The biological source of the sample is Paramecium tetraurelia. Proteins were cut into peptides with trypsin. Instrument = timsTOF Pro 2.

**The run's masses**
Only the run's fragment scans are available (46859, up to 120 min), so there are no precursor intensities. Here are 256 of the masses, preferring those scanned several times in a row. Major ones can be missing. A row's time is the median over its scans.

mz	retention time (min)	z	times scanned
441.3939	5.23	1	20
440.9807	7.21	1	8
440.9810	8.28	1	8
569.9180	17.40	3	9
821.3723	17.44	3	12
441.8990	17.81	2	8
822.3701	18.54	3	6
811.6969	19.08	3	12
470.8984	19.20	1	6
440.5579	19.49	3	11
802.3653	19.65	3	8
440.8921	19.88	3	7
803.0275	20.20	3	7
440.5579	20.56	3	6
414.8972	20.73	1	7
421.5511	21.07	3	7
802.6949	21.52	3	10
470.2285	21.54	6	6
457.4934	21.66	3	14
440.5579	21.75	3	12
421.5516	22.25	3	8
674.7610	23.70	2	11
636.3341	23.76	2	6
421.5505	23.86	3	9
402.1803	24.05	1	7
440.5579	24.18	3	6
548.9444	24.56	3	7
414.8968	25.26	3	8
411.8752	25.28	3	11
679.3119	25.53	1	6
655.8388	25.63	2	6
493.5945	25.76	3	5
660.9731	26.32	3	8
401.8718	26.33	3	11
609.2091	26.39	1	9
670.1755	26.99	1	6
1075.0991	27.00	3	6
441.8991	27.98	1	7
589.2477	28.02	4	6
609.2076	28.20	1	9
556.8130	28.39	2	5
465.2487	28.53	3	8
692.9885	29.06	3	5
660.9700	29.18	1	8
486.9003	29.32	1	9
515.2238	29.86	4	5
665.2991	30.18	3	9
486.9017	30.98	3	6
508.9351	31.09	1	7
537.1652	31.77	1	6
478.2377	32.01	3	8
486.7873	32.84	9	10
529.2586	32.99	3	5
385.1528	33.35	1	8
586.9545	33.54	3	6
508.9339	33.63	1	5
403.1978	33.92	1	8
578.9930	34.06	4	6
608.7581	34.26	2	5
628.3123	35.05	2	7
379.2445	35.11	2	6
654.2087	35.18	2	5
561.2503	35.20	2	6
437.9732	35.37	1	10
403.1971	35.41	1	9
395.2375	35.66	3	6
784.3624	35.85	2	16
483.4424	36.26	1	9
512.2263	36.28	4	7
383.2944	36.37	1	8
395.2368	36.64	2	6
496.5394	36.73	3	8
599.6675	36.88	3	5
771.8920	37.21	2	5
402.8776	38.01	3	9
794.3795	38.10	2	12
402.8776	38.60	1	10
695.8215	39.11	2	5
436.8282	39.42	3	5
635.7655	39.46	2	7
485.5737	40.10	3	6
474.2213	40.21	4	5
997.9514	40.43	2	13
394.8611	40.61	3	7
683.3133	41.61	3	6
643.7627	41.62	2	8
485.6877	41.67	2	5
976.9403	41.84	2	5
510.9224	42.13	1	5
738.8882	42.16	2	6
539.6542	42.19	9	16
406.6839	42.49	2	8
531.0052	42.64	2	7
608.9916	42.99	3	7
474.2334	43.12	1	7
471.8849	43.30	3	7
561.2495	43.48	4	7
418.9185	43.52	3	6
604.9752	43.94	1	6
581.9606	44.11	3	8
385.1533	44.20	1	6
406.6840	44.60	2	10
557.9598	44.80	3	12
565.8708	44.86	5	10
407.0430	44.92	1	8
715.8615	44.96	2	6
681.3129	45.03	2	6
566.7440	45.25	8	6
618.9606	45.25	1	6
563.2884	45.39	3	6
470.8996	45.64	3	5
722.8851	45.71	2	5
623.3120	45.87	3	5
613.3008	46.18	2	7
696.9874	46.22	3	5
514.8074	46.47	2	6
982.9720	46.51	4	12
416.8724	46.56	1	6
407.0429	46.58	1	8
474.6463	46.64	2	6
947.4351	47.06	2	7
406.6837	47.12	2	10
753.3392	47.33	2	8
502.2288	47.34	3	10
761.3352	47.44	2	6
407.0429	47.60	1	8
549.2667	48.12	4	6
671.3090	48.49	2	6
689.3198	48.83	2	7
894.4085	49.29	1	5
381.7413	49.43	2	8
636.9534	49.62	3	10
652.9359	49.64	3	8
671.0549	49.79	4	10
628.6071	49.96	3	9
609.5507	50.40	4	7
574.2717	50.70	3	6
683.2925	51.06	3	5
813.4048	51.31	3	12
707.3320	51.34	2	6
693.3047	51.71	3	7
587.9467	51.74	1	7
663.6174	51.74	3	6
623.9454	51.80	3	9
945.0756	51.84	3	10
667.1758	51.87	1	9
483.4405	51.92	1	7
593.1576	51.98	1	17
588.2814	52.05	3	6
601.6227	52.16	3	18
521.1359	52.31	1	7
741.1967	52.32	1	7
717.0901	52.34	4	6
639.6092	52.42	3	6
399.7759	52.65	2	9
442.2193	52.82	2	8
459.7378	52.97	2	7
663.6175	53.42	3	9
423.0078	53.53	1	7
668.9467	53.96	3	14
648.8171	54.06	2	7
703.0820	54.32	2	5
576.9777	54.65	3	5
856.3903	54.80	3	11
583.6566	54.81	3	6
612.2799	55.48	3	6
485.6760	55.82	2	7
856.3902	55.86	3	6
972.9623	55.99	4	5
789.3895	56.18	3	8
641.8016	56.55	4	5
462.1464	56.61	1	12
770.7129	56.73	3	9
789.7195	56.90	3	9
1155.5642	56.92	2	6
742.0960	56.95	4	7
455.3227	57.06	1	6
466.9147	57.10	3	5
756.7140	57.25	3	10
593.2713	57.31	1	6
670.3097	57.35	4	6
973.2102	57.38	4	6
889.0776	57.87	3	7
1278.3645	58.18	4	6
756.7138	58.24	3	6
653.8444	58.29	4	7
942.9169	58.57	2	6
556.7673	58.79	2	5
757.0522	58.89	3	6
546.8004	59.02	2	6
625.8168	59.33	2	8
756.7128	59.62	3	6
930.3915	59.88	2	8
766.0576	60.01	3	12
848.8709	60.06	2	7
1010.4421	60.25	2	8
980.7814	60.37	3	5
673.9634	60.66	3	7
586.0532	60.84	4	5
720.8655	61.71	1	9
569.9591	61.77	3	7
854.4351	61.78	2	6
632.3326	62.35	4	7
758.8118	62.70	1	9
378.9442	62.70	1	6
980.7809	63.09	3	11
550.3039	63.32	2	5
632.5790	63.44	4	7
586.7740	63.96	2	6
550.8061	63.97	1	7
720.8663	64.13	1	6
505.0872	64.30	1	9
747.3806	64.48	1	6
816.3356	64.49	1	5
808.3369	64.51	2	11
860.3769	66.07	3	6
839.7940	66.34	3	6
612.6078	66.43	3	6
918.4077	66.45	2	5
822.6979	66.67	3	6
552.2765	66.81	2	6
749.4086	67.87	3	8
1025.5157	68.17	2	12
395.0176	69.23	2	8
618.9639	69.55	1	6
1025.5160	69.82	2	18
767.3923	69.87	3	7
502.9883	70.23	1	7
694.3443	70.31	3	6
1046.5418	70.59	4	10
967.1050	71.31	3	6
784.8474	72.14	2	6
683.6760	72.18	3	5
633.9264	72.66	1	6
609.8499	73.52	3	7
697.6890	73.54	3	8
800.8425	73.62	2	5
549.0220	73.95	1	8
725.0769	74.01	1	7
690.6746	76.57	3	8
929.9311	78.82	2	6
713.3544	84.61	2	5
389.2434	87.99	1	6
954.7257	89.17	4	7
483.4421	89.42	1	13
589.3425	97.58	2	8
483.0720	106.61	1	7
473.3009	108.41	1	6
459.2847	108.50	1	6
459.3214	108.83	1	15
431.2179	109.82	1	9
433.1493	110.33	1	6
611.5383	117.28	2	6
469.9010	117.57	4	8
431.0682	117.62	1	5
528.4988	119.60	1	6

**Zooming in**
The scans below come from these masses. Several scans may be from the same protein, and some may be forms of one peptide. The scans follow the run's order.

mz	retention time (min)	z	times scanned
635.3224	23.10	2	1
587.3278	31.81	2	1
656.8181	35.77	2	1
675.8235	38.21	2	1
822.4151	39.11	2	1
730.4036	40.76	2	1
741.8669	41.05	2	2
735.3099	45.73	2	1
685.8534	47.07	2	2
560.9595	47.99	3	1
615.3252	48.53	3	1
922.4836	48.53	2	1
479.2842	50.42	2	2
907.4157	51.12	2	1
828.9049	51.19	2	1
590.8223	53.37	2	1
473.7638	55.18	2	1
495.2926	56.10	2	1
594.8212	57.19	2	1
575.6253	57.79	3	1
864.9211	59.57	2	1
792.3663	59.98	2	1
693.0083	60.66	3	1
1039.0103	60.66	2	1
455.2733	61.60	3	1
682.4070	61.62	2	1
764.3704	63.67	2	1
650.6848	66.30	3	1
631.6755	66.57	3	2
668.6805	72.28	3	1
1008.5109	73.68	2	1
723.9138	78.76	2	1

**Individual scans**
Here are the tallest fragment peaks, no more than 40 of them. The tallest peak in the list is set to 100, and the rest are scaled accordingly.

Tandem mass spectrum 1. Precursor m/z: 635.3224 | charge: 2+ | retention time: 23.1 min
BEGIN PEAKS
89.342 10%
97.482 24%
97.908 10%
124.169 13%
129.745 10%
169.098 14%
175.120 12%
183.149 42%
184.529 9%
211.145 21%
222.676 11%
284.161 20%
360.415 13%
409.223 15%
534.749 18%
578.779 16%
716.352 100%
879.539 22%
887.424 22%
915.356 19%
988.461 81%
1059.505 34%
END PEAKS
Candidate: LPATGNPC[+57.0215]GVQR (almost certain, 99%)
Source protein: cathepsin L (GSPATT00018304001, A0DM19)
Peak labels:
175.120	y1+
716.352	y6+
887.424	y8+
988.461	y9+
1059.505	y10+
578.779	y11++
211.145	b2+
183.149	a2+
169.098	internal PA

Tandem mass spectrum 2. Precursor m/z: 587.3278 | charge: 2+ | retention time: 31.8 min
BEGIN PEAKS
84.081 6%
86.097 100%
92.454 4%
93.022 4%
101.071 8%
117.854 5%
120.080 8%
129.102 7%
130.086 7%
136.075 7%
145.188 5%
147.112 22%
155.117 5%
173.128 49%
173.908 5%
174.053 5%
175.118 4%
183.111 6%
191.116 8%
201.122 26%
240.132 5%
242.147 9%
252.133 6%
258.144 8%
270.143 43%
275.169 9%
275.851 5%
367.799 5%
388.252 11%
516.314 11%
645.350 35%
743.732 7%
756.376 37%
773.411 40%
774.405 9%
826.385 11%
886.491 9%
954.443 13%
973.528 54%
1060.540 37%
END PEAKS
Candidate: LSSLQEQLQK (almost certain, 99%)
Source protein: FHA domain-containing protein (GSPATT00019958001, A0DT98)
Peak labels:
147.112	y1+
275.169	y2+
388.252	y3+
516.314	y4+
645.350	y5+
773.411	y6+
886.491	y7+
973.528	y8+
1060.540	y9+
201.122	b2+
129.102	y1-H2O+
130.086	y1-NH3+
258.144	y2-NH3+
756.376	y6-NH3+
183.111	b2-H2O+
270.143	b3-H2O+
173.128	a2+
242.147	internal LQ
84.081	immonium K-NH3
86.097	immonium L/I
101.071	immonium Q

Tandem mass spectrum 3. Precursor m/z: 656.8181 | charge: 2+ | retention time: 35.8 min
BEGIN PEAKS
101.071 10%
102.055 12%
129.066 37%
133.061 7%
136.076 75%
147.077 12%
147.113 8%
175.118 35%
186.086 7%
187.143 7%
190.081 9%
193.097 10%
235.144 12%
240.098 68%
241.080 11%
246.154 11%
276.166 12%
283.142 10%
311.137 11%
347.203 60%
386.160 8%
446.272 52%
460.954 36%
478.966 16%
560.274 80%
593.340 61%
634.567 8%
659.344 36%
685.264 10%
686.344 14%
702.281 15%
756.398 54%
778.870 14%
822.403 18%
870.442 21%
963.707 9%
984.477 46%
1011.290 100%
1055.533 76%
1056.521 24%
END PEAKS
Candidate: EQANNYFVATR (almost certain, 99%)
Source protein: Uncharacterized protein (GSPATT00038387001, A0CHL8)
Peak labels:
175.118	y1+
276.166	y2+
347.203	y3+
446.272	y4+
593.340	y5+
756.398	y6+
870.442	y7+
984.477	y8+
1055.533	y9+
240.098	b2-H2O+
241.080	b2-NH3+
311.137	b3-H2O+
702.281	b6-H2O+
102.055	a1+
186.086	internal AN
101.071	immonium Q
136.076	immonium Y

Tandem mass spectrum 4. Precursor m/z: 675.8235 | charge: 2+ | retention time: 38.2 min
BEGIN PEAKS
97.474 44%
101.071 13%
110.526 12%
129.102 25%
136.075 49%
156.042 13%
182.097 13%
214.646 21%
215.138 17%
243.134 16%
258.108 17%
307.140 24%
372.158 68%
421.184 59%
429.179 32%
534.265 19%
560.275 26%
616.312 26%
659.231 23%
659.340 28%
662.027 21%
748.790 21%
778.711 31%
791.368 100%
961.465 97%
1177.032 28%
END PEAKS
Candidate: ELM[+15.9949]GIEQINC[+57.0215]K (almost certain, 99%)
Source protein: Rab GDP dissociation inhibitor (GSPATT00016599001, A0DFG9)
Peak labels:
307.140	y2+
421.184	y3+
534.265	y4+
791.368	y6+
961.465	y8+
243.134	b2+
560.275	b5+
129.102	y1-H2O+
372.158	b3-H2O+
429.179	b4-H2O+
215.138	a2+
258.108	internal EQ
101.071	immonium Q

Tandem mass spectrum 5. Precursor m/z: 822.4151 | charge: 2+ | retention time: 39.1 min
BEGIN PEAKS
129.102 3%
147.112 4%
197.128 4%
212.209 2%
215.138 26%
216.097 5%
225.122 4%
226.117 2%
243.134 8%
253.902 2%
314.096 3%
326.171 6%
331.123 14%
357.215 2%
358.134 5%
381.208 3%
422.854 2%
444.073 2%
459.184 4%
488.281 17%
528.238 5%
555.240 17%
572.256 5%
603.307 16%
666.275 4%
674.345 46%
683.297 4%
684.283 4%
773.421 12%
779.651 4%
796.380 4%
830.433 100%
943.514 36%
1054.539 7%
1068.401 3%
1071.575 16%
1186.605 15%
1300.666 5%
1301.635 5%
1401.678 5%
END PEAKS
Candidate: EITNDQLGVADNQVK (almost certain, 99%)
Source protein: Small ribosomal subunit protein uS2 (GSPATT00020499001, A0DUX0)
Peak labels:
147.112	y1+
488.281	y4+
603.307	y5+
674.345	y6+
773.421	y7+
830.433	y8+
943.514	y9+
1071.575	y10+
1186.605	y11+
1401.678	y13+
243.134	b2+
129.102	y1-H2O+
357.215	y3-NH3+
1054.539	y10-NH3+
225.122	b2-H2O+
326.171	b3-H2O+
555.240	b5-H2O+
683.297	b6-H2O+
684.283	b6-NH3+
796.380	b7-H2O+
215.138	a2+
216.097	internal TN
331.123	internal TND
358.134	internal NDQ
459.184	internal TNDQ

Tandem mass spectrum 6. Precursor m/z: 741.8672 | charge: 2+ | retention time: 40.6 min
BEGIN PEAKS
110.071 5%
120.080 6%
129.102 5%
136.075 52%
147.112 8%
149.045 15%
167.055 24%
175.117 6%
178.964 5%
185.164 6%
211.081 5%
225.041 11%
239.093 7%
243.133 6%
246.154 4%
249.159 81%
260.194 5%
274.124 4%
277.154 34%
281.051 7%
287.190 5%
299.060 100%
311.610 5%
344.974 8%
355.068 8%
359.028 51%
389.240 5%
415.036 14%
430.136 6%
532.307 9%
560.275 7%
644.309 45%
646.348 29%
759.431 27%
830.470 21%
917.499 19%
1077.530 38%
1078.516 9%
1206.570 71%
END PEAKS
Candidate: YIEC[+57.0215]SALNGTNLK (about even, 50%); alternatively YIEC[+57.0215]SALNGTNIK (about even, 50%)
Source protein: Uncharacterized protein (GSPATT00016748001, A0DH45)
Peak labels, assuming the first:
147.112	y1+
260.194	y2+
532.307	y5+
646.348	y6+
759.431	y7+
830.470	y8+
917.499	y9+
1077.530	y10+
1206.570	y11+
277.154	b2+
129.102	y1-H2O+
249.159	a2+
243.133	internal IE
136.075	immonium Y

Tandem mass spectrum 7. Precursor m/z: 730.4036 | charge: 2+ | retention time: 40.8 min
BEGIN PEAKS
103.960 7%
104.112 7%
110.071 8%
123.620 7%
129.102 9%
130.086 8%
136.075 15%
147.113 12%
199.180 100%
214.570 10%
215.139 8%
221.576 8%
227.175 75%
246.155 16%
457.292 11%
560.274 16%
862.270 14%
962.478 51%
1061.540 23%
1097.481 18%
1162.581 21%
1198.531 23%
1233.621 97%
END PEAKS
Candidate: ILATVEQQTLSEK (highly likely, 90%)
Source protein: Large ribosomal subunit protein bL21m (GSPATT00004337001, A0BCH6)
Peak labels:
147.113	y1+
962.478	y8+
1061.540	y9+
1162.581	y10+
1233.621	y11+
227.175	b2+
129.102	y1-H2O+
130.086	y1-NH3+
199.180	a2+
215.139	internal TL

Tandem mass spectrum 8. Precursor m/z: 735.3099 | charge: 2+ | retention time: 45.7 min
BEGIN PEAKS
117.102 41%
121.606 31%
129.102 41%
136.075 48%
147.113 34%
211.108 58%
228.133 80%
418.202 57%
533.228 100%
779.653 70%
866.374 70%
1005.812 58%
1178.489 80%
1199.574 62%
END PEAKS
Candidate: VQM[+15.9949]DNWFDENR (highly likely, 90%)
Source protein: Cytochrome b-c1 complex subunit Rieske, mitochondrial (GSPATT00013163001, A0D3T1)
Peak labels:
418.202	y3+
533.228	y4+
866.374	y6+
228.133	b2+
1178.489	y9-CH4SO+
211.108	b2-NH3+

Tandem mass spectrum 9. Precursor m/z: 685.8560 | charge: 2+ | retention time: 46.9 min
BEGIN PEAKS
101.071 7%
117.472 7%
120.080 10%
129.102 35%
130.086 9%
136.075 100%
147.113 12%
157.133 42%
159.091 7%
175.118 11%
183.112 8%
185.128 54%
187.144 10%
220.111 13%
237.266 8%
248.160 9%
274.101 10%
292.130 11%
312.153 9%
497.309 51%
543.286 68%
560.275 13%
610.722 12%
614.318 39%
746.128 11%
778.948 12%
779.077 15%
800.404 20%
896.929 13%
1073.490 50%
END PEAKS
Candidate: AILSGEWAPNGQK (almost certain, 99%)
Source protein: Arp2/3 complex 41 kDa subunit (GSPATT00002218001, A0DGC2)
Peak labels:
147.113	y1+
543.286	y5+
614.318	y6+
800.404	y7+
1073.490	y10+
185.128	b2+
129.102	y1-H2O+
130.086	y1-NH3+
157.133	a2+
274.101	internal SGE
101.071	immonium Q
159.091	immonium W

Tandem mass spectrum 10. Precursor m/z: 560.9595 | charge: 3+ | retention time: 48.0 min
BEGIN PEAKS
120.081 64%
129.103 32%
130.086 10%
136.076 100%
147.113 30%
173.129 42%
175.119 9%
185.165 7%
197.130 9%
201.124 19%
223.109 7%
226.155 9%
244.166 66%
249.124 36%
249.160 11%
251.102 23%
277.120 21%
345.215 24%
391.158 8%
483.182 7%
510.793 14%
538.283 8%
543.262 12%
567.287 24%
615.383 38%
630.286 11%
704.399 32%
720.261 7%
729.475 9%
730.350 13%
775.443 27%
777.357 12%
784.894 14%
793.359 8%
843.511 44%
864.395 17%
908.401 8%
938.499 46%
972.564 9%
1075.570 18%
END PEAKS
Candidate: LSYIEHYAPVYTPK (almost certain, 99%)
Source protein: Uncharacterized protein (GSPATT00038387001, A0CHL8)
Peak labels:
147.113	y1+
244.166	y2+
345.215	y3+
704.399	y6+
775.443	y7+
938.499	y8+
538.283	y9++
201.124	b2+
129.103	y1-H2O+
130.086	y1-NH3+
226.155	y2-H2O+
173.129	a2+
197.130	internal PV
223.109	internal SY-CO
251.102	internal SY
136.076	immonium Y

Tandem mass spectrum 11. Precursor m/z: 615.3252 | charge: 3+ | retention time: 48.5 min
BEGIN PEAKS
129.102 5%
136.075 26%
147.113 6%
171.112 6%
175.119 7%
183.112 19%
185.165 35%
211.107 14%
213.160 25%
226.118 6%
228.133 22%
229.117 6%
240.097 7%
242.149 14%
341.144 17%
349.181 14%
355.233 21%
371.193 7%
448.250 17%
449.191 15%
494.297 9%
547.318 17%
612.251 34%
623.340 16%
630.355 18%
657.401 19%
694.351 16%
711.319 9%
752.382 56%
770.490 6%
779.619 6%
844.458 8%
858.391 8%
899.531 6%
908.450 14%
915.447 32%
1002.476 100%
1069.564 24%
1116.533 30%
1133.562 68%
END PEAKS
Candidate: VIAAVEQPQDVM[+15.9949]VVSSR (almost certain, 99%)
Source protein: Small ribosomal subunit protein uS2 (GSPATT00020499001, A0DUX0)
Peak labels:
175.119	y1+
349.181	y3+
448.250	y4+
547.318	y5+
694.351	y6+
908.450	y8+
1133.562	y10+
213.160	b2+
355.233	b4+
630.355	y6-CH4SO+
1069.564	y10-CH4SO+
1116.533	y10-NH3+
185.165	a2+
242.149	internal AAV
341.144	internal PQD
371.193	internal AAVE

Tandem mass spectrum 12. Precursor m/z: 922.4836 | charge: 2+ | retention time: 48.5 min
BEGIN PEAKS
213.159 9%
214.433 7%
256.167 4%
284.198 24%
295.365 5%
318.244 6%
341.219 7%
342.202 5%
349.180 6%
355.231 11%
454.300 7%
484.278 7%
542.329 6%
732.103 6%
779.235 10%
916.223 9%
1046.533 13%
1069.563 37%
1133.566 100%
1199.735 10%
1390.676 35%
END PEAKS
Same neutral mass as scan 11, at another charge and at about the same time. The peaks in common include that scan's b2+, b4+, y3+ and y10+.
Candidate: VIAAVEQPQDVM[+15.9949]VVSSR (highly likely, 90%)
Source protein: Small ribosomal subunit protein uS2 (GSPATT00020499001, A0DUX0)
Peak labels:
349.180	y3+
1133.566	y10+
1390.676	y12+
213.159	b2+
284.198	b3+
355.231	b4+
454.300	b5+
1069.563	y10-CH4SO+
256.167	internal IAA

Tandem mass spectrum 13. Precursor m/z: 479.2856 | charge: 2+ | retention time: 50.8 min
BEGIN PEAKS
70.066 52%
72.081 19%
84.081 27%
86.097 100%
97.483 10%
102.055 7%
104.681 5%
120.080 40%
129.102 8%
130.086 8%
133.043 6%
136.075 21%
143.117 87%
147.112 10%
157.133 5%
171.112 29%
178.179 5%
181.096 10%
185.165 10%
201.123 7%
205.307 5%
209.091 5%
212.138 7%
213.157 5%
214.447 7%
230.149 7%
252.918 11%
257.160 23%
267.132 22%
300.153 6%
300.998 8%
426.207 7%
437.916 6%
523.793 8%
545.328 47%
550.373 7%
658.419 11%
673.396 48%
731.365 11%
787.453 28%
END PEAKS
Candidate: GIELPTSLK (about even, 55%)
Source protein: Large ribosomal subunit protein bL21m (GSPATT00004337001, A0BCH6), if the peptide is right
Peak labels:
147.112	y1+
545.328	y5+
787.453	y7+
171.112	b2+
300.153	b3+
129.102	y1-H2O+
130.086	y1-NH3+
143.117	a2+
201.123	internal SL
70.066	immonium P
84.081	immonium K-NH3
86.097	immonium L/I
102.055	immonium E

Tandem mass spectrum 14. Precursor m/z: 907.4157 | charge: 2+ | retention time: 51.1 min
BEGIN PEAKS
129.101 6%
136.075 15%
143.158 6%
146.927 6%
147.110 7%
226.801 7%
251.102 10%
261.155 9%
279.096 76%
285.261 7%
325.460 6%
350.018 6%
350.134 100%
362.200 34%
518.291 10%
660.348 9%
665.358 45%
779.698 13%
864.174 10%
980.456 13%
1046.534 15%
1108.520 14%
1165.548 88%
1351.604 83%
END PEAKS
Candidate: YDALGEGQDAEFGVTNK (almost certain, 99%)
Source protein: Nop domain-containing protein (GSPATT00005327001, A0BPW0)
Peak labels:
147.110	y1+
261.155	y2+
362.200	y3+
518.291	y5+
665.358	y6+
980.456	y9+
1108.520	y10+
1165.548	y11+
1351.604	y13+
279.096	b2+
350.134	b3+
129.101	y1-H2O+
251.102	a2+
136.075	immonium Y

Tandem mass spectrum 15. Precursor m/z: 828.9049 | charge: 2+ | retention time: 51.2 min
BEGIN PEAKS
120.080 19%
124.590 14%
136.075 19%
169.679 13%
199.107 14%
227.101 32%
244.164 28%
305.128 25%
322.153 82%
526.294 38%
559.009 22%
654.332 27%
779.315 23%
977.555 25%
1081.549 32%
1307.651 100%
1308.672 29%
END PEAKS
Candidate: WYPELQADQPNAPK (highly likely, 90%)
Source protein: a variant or close relative of Uncharacterized protein (GSPATT00016748001, A0DH45)
Peak labels:
244.164	y2+
526.294	y5+
1081.549	y10+
1307.651	y12+
654.332	y12++
322.153	a2+
199.107	internal PE-CO
227.101	internal PE
136.075	immonium Y

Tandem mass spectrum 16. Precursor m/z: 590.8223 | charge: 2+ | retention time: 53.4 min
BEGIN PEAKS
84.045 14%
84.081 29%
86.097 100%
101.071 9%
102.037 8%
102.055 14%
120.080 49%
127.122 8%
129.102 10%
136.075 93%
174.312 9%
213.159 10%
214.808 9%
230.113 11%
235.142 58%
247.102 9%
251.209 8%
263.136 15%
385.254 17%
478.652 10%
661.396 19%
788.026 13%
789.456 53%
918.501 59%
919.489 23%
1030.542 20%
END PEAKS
Candidate: VYEQYLPIR (almost certain, 99%)
Source protein: Uncharacterized protein (GSPATT00013378001, A0D4E5)
Peak labels:
385.254	y3+
661.396	y5+
789.456	y6+
918.501	y7+
263.136	b2+
235.142	a2+
84.045	immonium E-H2O
86.097	immonium L/I
101.071	immonium Q
102.055	immonium E
136.075	immonium Y

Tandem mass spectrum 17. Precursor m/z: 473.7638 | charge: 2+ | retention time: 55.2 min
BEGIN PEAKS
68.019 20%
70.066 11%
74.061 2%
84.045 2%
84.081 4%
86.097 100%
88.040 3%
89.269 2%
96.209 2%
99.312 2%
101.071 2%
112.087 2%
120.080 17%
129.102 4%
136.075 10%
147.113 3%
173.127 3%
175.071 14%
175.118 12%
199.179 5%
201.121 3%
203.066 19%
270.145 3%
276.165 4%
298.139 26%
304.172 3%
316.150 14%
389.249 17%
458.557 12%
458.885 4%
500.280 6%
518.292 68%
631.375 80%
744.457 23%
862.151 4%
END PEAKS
Candidate: DSILELTR (about even, 50%); alternatively DSILEITR (about even, 50%)
Source protein: Branched-chain-amino-acid aminotransferase (GSPATT00018967001, A0DP04)
Peak labels, assuming the first:
175.118	y1+
276.165	y2+
389.249	y3+
518.292	y4+
631.375	y5+
744.457	y6+
203.066	b2+
316.150	b3+
500.280	y4-H2O+
298.139	b3-H2O+
88.040	a1+
175.071	a2+
173.127	internal SI-CO
201.121	internal SI
74.061	immonium T
84.045	immonium E-H2O
86.097	immonium L/I
112.087	immonium R-NH3

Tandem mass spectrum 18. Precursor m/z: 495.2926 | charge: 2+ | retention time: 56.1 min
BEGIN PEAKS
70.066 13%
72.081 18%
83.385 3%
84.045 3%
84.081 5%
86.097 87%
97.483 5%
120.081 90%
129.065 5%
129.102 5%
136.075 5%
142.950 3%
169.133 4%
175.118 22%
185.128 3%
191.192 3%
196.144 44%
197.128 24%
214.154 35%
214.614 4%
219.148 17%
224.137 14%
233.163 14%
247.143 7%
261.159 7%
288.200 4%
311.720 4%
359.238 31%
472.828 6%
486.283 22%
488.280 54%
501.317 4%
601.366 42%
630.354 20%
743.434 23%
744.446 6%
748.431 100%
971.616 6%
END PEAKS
Candidate: QIFLEAIR (almost certain, 99%)
Source protein: Uncharacterized protein (GSPATT00016748001, A0DH45)
Peak labels:
175.118	y1+
288.200	y2+
359.238	y3+
488.280	y4+
601.366	y5+
748.431	y6+
224.137	b2-H2O+
214.154	a2+
486.283	prec-H2O++
185.128	internal AI
233.163	internal IF-CO
261.159	internal IF
84.045	immonium E-H2O
86.097	immonium L/I
120.081	immonium F

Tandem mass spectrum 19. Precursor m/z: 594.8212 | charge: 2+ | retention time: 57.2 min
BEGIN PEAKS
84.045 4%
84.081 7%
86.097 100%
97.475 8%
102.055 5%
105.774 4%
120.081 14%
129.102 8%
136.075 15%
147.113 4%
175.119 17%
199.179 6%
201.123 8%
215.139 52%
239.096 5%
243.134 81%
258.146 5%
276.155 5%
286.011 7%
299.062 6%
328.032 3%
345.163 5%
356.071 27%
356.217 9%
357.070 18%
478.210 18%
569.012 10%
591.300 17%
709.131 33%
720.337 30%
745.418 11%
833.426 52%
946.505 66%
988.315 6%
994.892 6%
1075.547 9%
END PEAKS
Candidate: IEILELSDEK (almost certain, 99%)
Source protein: DNA-directed RNA polymerase RpoA/D/Rpb3-type domain-containing protein (GSPATT00017176001, A0DID7)
Peak labels:
147.113	y1+
276.155	y2+
478.210	y4+
591.300	y5+
720.337	y6+
833.426	y7+
946.505	y8+
1075.547	y9+
243.134	b2+
356.217	b3+
129.102	y1-H2O+
258.146	y2-H2O+
215.139	a2+
201.123	internal LS
84.045	immonium E-H2O
84.081	immonium K-NH3
86.097	immonium L/I
102.055	immonium E

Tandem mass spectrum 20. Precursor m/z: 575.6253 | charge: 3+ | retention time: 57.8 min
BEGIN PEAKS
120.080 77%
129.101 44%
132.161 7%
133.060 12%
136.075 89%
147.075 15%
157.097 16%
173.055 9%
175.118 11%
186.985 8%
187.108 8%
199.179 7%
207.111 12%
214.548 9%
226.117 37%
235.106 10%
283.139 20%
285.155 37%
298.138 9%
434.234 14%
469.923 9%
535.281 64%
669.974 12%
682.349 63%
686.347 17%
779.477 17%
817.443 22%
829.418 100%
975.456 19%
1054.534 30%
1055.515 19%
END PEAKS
Candidate: GVQVSEAPQFFTTSAR (almost certain, 99%)
Source protein: Cytochrome b-c1 complex subunit Rieske, mitochondrial (GSPATT00013163001, A0D3T1)
Peak labels:
175.118	y1+
434.234	y4+
535.281	y5+
682.349	y6+
829.418	y7+
1054.534	y9+
157.097	b2+
285.155	b3+
129.101	a2+
187.108	internal VS
226.117	internal PQ
298.138	internal EAP
120.080	immonium F

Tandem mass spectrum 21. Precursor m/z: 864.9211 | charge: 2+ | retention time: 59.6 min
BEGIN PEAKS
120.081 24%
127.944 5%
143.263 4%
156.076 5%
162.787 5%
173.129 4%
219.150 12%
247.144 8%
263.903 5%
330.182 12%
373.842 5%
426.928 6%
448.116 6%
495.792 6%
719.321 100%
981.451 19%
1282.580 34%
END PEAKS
Candidate: FVTVSDVYVPTDDGSK (highly likely, 90%)
Source protein: Rab GDP dissociation inhibitor (GSPATT00016599001, A0DFG9)
Peak labels:
719.321	y7+
981.451	y9+
1282.580	y12+
247.144	b2+
330.182	b3-H2O+
219.150	a2+
120.081	immonium F

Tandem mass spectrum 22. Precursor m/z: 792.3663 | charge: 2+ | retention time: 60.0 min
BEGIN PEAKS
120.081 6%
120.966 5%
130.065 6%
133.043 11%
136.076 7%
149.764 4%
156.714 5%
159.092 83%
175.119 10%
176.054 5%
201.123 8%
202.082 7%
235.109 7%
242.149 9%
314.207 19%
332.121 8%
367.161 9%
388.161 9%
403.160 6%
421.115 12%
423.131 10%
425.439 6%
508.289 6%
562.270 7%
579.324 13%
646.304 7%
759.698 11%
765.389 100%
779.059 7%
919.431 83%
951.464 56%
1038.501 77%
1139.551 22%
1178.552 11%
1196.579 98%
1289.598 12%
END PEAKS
Candidate: NSWGTSWGEAGYIR (almost certain, 99%)
Source protein: cathepsin L (GSPATT00018304001, A0DM19)
Peak labels:
175.119	y1+
508.289	y4+
579.324	y5+
765.389	y7+
951.464	y8+
1038.501	y9+
1139.551	y10+
1196.579	y11+
202.082	b2+
388.161	b3+
1178.552	y11-H2O+
136.076	immonium Y
159.092	immonium W

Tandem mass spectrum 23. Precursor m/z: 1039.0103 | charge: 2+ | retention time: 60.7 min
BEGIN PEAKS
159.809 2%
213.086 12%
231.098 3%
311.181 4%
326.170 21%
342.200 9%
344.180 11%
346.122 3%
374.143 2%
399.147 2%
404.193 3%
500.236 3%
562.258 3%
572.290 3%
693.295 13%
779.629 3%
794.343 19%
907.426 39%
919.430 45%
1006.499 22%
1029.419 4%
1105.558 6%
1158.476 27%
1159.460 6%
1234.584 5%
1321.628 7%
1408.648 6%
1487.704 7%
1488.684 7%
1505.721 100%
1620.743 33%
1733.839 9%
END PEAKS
Candidate: ETILDPSSEVVLTNC[+57.0215]GNTK (almost certain, 99%)
Source protein: Cytochrome b-c1 complex subunit Rieske, mitochondrial (GSPATT00013163001, A0D3T1)
Peak labels:
693.295	y6+
794.343	y7+
907.426	y8+
1006.499	y9+
1105.558	y10+
1321.628	y12+
1408.648	y13+
1505.721	y14+
1620.743	y15+
1733.839	y16+
231.098	b2+
344.180	b3+
572.290	b5+
1487.704	y14-H2O+
1488.684	y14-NH3+
213.086	b2-H2O+
326.170	b3-H2O+
342.200	internal ILD
500.236	internal PSSEV

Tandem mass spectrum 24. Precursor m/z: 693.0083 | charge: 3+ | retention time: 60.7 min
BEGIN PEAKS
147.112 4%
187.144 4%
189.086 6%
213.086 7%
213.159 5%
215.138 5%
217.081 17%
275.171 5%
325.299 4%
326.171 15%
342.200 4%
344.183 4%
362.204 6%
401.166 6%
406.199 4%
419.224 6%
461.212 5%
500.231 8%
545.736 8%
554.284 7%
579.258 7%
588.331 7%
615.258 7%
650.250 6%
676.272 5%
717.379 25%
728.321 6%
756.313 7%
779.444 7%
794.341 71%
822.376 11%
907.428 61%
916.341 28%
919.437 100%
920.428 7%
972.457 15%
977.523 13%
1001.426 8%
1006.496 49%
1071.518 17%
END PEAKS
Same neutral mass as scan 23, at another charge and at about the same time. The peaks in common include scan 23's b3+, y7+, y8+ and y9+.
Candidate: ETILDPSSEVVLTNC[+57.0215]GNTK (almost certain, 99%)
Source protein: Cytochrome b-c1 complex subunit Rieske, mitochondrial (GSPATT00013163001, A0D3T1)
Peak labels:
147.112	y1+
362.204	y3+
419.224	y4+
579.258	y5+
794.341	y7+
907.428	y8+
1006.496	y9+
344.183	b3+
972.457	b9+
1071.518	b10+
676.272	y6-NH3+
213.086	b2-H2O+
326.171	b3-H2O+
554.284	b5-H2O+
187.144	internal TI-CO
189.086	internal SE-CO
213.159	internal VL
215.138	internal TI
217.081	internal SE
342.200	internal ILD
401.166	internal PSSE
500.231	internal PSSEV

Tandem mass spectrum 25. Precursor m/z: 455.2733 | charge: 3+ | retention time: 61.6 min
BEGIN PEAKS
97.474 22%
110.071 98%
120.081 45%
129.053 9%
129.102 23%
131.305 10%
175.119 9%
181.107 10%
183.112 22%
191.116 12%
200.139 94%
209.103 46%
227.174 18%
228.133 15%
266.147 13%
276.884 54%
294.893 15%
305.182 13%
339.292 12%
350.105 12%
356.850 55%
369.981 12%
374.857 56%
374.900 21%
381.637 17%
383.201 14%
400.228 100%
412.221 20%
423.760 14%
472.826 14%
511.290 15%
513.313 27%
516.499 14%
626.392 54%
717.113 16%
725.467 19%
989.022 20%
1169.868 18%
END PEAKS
Candidate: NLPSVQVIIPQR (almost certain, 99%)
Source protein: Rab GDP dissociation inhibitor (GSPATT00016599001, A0DFG9)
Peak labels:
175.119	y1+
400.228	y3+
513.313	y4+
626.392	y5+
725.467	y6+
228.133	b2+
412.221	b4+
511.290	b5+
383.201	y3-NH3+
200.139	a2+

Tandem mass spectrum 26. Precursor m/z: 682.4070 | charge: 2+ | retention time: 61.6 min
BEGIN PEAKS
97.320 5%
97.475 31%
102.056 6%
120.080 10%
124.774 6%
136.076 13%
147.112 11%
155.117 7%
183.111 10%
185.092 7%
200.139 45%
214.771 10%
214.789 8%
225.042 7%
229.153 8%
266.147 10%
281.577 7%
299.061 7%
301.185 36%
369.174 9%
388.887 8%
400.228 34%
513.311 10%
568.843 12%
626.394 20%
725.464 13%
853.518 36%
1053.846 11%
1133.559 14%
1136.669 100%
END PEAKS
The same neutral mass as scan 25, at another charge and at about the same time. Recurring here: that scan's y3+, y4+, y5+ and y6+.
Candidate: NLPSVQVIIPQR (almost certain, 99%)
Source protein: Rab GDP dissociation inhibitor (GSPATT00016599001, A0DFG9)
Peak labels:
400.228	y3+
513.311	y4+
626.394	y5+
725.464	y6+
853.518	y7+
1136.669	y10+
568.843	y10++
200.139	a2+
185.092	internal PS

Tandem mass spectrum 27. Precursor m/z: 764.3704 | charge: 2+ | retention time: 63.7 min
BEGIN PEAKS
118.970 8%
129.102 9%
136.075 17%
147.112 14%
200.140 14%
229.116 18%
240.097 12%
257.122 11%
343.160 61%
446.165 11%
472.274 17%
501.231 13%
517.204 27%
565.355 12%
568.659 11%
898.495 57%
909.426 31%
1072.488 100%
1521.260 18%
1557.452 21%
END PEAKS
Candidate: IDNIYDYLQNEK (highly likely, 90%)
Source protein: Nop domain-containing protein (GSPATT00005327001, A0BPW0)
Peak labels:
147.112	y1+
909.426	y7+
1072.488	y8+
229.116	b2+
343.160	b3+
129.102	y1-H2O+
501.231	y4-NH3+
136.075	immonium Y

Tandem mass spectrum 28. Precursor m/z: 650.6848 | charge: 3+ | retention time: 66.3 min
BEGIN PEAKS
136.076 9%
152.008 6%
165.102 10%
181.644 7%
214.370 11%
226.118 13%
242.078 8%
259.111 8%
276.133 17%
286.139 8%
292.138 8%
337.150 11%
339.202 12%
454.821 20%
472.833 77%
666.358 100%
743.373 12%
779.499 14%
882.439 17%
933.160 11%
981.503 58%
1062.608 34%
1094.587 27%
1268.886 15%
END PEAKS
Candidate: FQEPQLLIVTDPH[+57.0215]LDK (less likely, 25%); alternatively FQEPQLLIVTDPHLD[+57.0215]K (less likely, 15%)
Source protein: Small ribosomal subunit protein uS2 (GSPATT00020499001, A0DUX0), if the peptide is right
Peak labels, assuming the first:
666.358	y5+
882.439	y7+
981.503	y8+
1094.587	y9+
276.133	b2+
743.373	b6+
259.111	b2-NH3+
226.118	internal PQ
339.202	internal PQL

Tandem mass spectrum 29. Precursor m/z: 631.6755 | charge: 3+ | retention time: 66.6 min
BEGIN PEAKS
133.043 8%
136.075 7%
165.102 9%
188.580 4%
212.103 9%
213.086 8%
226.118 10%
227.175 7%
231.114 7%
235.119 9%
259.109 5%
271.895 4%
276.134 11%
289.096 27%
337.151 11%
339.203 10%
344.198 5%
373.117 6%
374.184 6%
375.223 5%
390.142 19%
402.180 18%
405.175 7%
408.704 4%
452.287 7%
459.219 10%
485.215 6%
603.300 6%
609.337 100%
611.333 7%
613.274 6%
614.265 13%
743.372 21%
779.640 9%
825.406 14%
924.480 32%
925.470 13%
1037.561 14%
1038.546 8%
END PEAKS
Candidate: FQEPQLLIVTDPHLDK (almost certain, 99%)
Source protein: Small ribosomal subunit protein uS2 (GSPATT00020499001, A0DUX0)
Peak labels:
375.223	y3+
609.337	y5+
825.406	y7+
924.480	y8+
1037.561	y9+
276.134	b2+
405.175	b3+
743.372	b6+
259.109	b2-NH3+
213.086	internal DP
226.118	internal PQ
227.175	internal LL
235.119	internal PH
339.203	internal PQL
452.287	internal PQLL

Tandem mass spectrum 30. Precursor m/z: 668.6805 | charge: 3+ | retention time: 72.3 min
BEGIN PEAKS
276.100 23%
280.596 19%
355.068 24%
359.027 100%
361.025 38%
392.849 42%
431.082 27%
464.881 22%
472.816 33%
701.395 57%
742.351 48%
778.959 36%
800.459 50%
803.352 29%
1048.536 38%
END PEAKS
Candidate: M[+15.9949]QAIAPNLTTM[+15.9949]VGELVGAR (highly likely, 90%)
Source protein: Nop domain-containing protein (GSPATT00005327001, A0BPW0)
Peak labels:
701.395	y7+
800.459	y8+
1048.536	y10+
276.100	b2+
742.351	b7+

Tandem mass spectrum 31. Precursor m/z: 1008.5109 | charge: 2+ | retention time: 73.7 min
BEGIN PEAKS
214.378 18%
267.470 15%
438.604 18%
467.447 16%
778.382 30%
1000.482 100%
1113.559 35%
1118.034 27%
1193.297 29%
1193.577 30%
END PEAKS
Candidate: TSQTDLSGILPDNLEADVK (about even, 60%)
Source protein: Nop domain-containing protein (GSPATT00005327001, A0BPW0), if the peptide is right
Peak labels:
1000.482	y9+
1113.559	b11+

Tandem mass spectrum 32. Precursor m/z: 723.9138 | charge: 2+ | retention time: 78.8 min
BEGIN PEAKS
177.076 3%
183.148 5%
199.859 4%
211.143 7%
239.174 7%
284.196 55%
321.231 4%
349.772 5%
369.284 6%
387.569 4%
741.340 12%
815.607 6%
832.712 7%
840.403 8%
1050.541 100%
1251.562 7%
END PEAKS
Candidate: LGLIPLVSYAADSK (highly likely, 90%)
Source protein: DNA-directed RNA polymerase RpoA/D/Rpb3-type domain-containing protein (GSPATT00017176001, A0DID7)
Peak labels:
741.340	y7+
840.403	y8+
1050.541	y10+
284.196	b3+
183.148	internal IP-CO
211.143	internal IP

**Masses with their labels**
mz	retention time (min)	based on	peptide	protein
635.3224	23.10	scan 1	LPATGNPC[+57.0215]GVQR	cathepsin L (A0DM19)
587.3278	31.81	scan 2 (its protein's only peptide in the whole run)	LSSLQEQLQK	FHA domain-containing protein (A0DT98) (rests on one peptide)
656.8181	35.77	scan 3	EQANNYFVATR	Uncharacterized protein (A0CHL8)
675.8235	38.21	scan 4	ELM[+15.9949]GIEQINC[+57.0215]K	Rab GDP dissociation inhibitor (A0DFG9)
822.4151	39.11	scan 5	EITNDQLGVADNQVK	Small ribosomal subunit protein uS2 (A0DUX0)
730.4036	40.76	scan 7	ILATVEQQTLSEK	Large ribosomal subunit protein bL21m (A0BCH6)
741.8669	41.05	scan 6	YIEC[+57.0215]SALNGTNLK (I or L uncertain)	Uncharacterized protein (A0DH45)
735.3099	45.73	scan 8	VQM[+15.9949]DNWFDENR	Cytochrome b-c1 complex subunit Rieske, mitochondrial (A0D3T1)
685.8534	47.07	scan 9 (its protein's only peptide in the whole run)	AILSGEWAPNGQK	Arp2/3 complex 41 kDa subunit (A0DGC2) (rests on one peptide)
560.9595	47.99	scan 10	LSYIEHYAPVYTPK	Uncharacterized protein (A0CHL8)
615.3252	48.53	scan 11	VIAAVEQPQDVM[+15.9949]VVSSR	Small ribosomal subunit protein uS2 (A0DUX0)
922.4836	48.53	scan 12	VIAAVEQPQDVM[+15.9949]VVSSR	Small ribosomal subunit protein uS2 (A0DUX0)
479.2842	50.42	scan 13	GIELPTSLK (uncertain)	Large ribosomal subunit protein bL21m (A0BCH6), if the peptide is right
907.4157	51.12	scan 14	YDALGEGQDAEFGVTNK	Nop domain-containing protein (A0BPW0)
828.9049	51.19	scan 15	WYPELQADQPNAPK	a variant or close relative of Uncharacterized protein (A0DH45)
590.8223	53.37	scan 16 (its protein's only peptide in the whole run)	VYEQYLPIR	Uncharacterized protein (A0D4E5) (rests on one peptide)
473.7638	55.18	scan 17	DSILELTR (I or L uncertain)	Branched-chain-amino-acid aminotransferase (A0DP04)
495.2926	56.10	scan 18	QIFLEAIR	Uncharacterized protein (A0DH45)
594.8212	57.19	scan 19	IEILELSDEK	DNA-directed RNA polymerase RpoA/D/Rpb3-type domain-containing protein (A0DID7)
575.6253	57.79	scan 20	GVQVSEAPQFFTTSAR	Cytochrome b-c1 complex subunit Rieske, mitochondrial (A0D3T1)
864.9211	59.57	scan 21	FVTVSDVYVPTDDGSK	Rab GDP dissociation inhibitor (A0DFG9)
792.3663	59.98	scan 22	NSWGTSWGEAGYIR	cathepsin L (A0DM19)
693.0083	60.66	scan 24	ETILDPSSEVVLTNC[+57.0215]GNTK	Cytochrome b-c1 complex subunit Rieske, mitochondrial (A0D3T1)
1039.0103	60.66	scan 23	ETILDPSSEVVLTNC[+57.0215]GNTK	Cytochrome b-c1 complex subunit Rieske, mitochondrial (A0D3T1)
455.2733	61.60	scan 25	NLPSVQVIIPQR	Rab GDP dissociation inhibitor (A0DFG9)
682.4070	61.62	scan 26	NLPSVQVIIPQR	Rab GDP dissociation inhibitor (A0DFG9)
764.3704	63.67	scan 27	IDNIYDYLQNEK	Nop domain-containing protein (A0BPW0)
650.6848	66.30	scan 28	FQEPQLLIVTDPH[+57.0215]LDK (only a guess)	Small ribosomal subunit protein uS2 (A0DUX0), if the peptide is right
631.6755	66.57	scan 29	FQEPQLLIVTDPHLDK	Small ribosomal subunit protein uS2 (A0DUX0)
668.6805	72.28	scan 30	M[+15.9949]QAIAPNLTTM[+15.9949]VGELVGAR	Nop domain-containing protein (A0BPW0)
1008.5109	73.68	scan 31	TSQTDLSGILPDNLEADVK (uncertain)	Nop domain-containing protein (A0BPW0), if the peptide is right
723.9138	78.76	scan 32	LGLIPLVSYAADSK	DNA-directed RNA polymerase RpoA/D/Rpb3-type domain-containing protein (A0DID7)

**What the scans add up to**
- Scans 1 and 22: 2 peptides of cathepsin L (GSPATT00018304001, A0DM19). These scans cover residues 281-306 of its 314 residues.
- Scans 3 and 10: 2 peptides of Uncharacterized protein (GSPATT00038387001, A0CHL8). These scans cover residues 50-63 and 92-102 of its 103 residues.
- Scans 4, 21, 25 and 26: 3 peptides of Rab GDP dissociation inhibitor (GSPATT00016599001, A0DFG9). These scans cover residues 291-301, 341-352 and 408-423 of its 469 residues.
- Scans 5, 11, 12 and 29: 3 peptides of Small ribosomal subunit protein uS2 (GSPATT00020499001, A0DUX0). These scans cover residues 57-73, 113-128 and 203-217 of its 238 residues. Scan 28 may belong here too.
- Scans 6, 15 and 18: 3 peptides of Uncharacterized protein (GSPATT00016748001, A0DH45) or of its close relatives.
- Scans 8, 20, 23 and 24: 3 peptides of Cytochrome b-c1 complex subunit Rieske, mitochondrial (GSPATT00013163001, A0D3T1). These scans cover residues 33-48, 60-70 and 163-181 of its 260 residues.
- Scans 14, 27 and 30: 3 peptides of Nop domain-containing protein (GSPATT00005327001, A0BPW0). These scans cover residues 25-36, 276-294 and 361-377 of its 455 residues. Scan 31 may belong here too.
- Scans 19 and 32: 2 peptides of DNA-directed RNA polymerase RpoA/D/Rpb3-type domain-containing protein (GSPATT00017176001, A0DID7). These scans cover residues 14-23 and 72-85 of its 308 residues.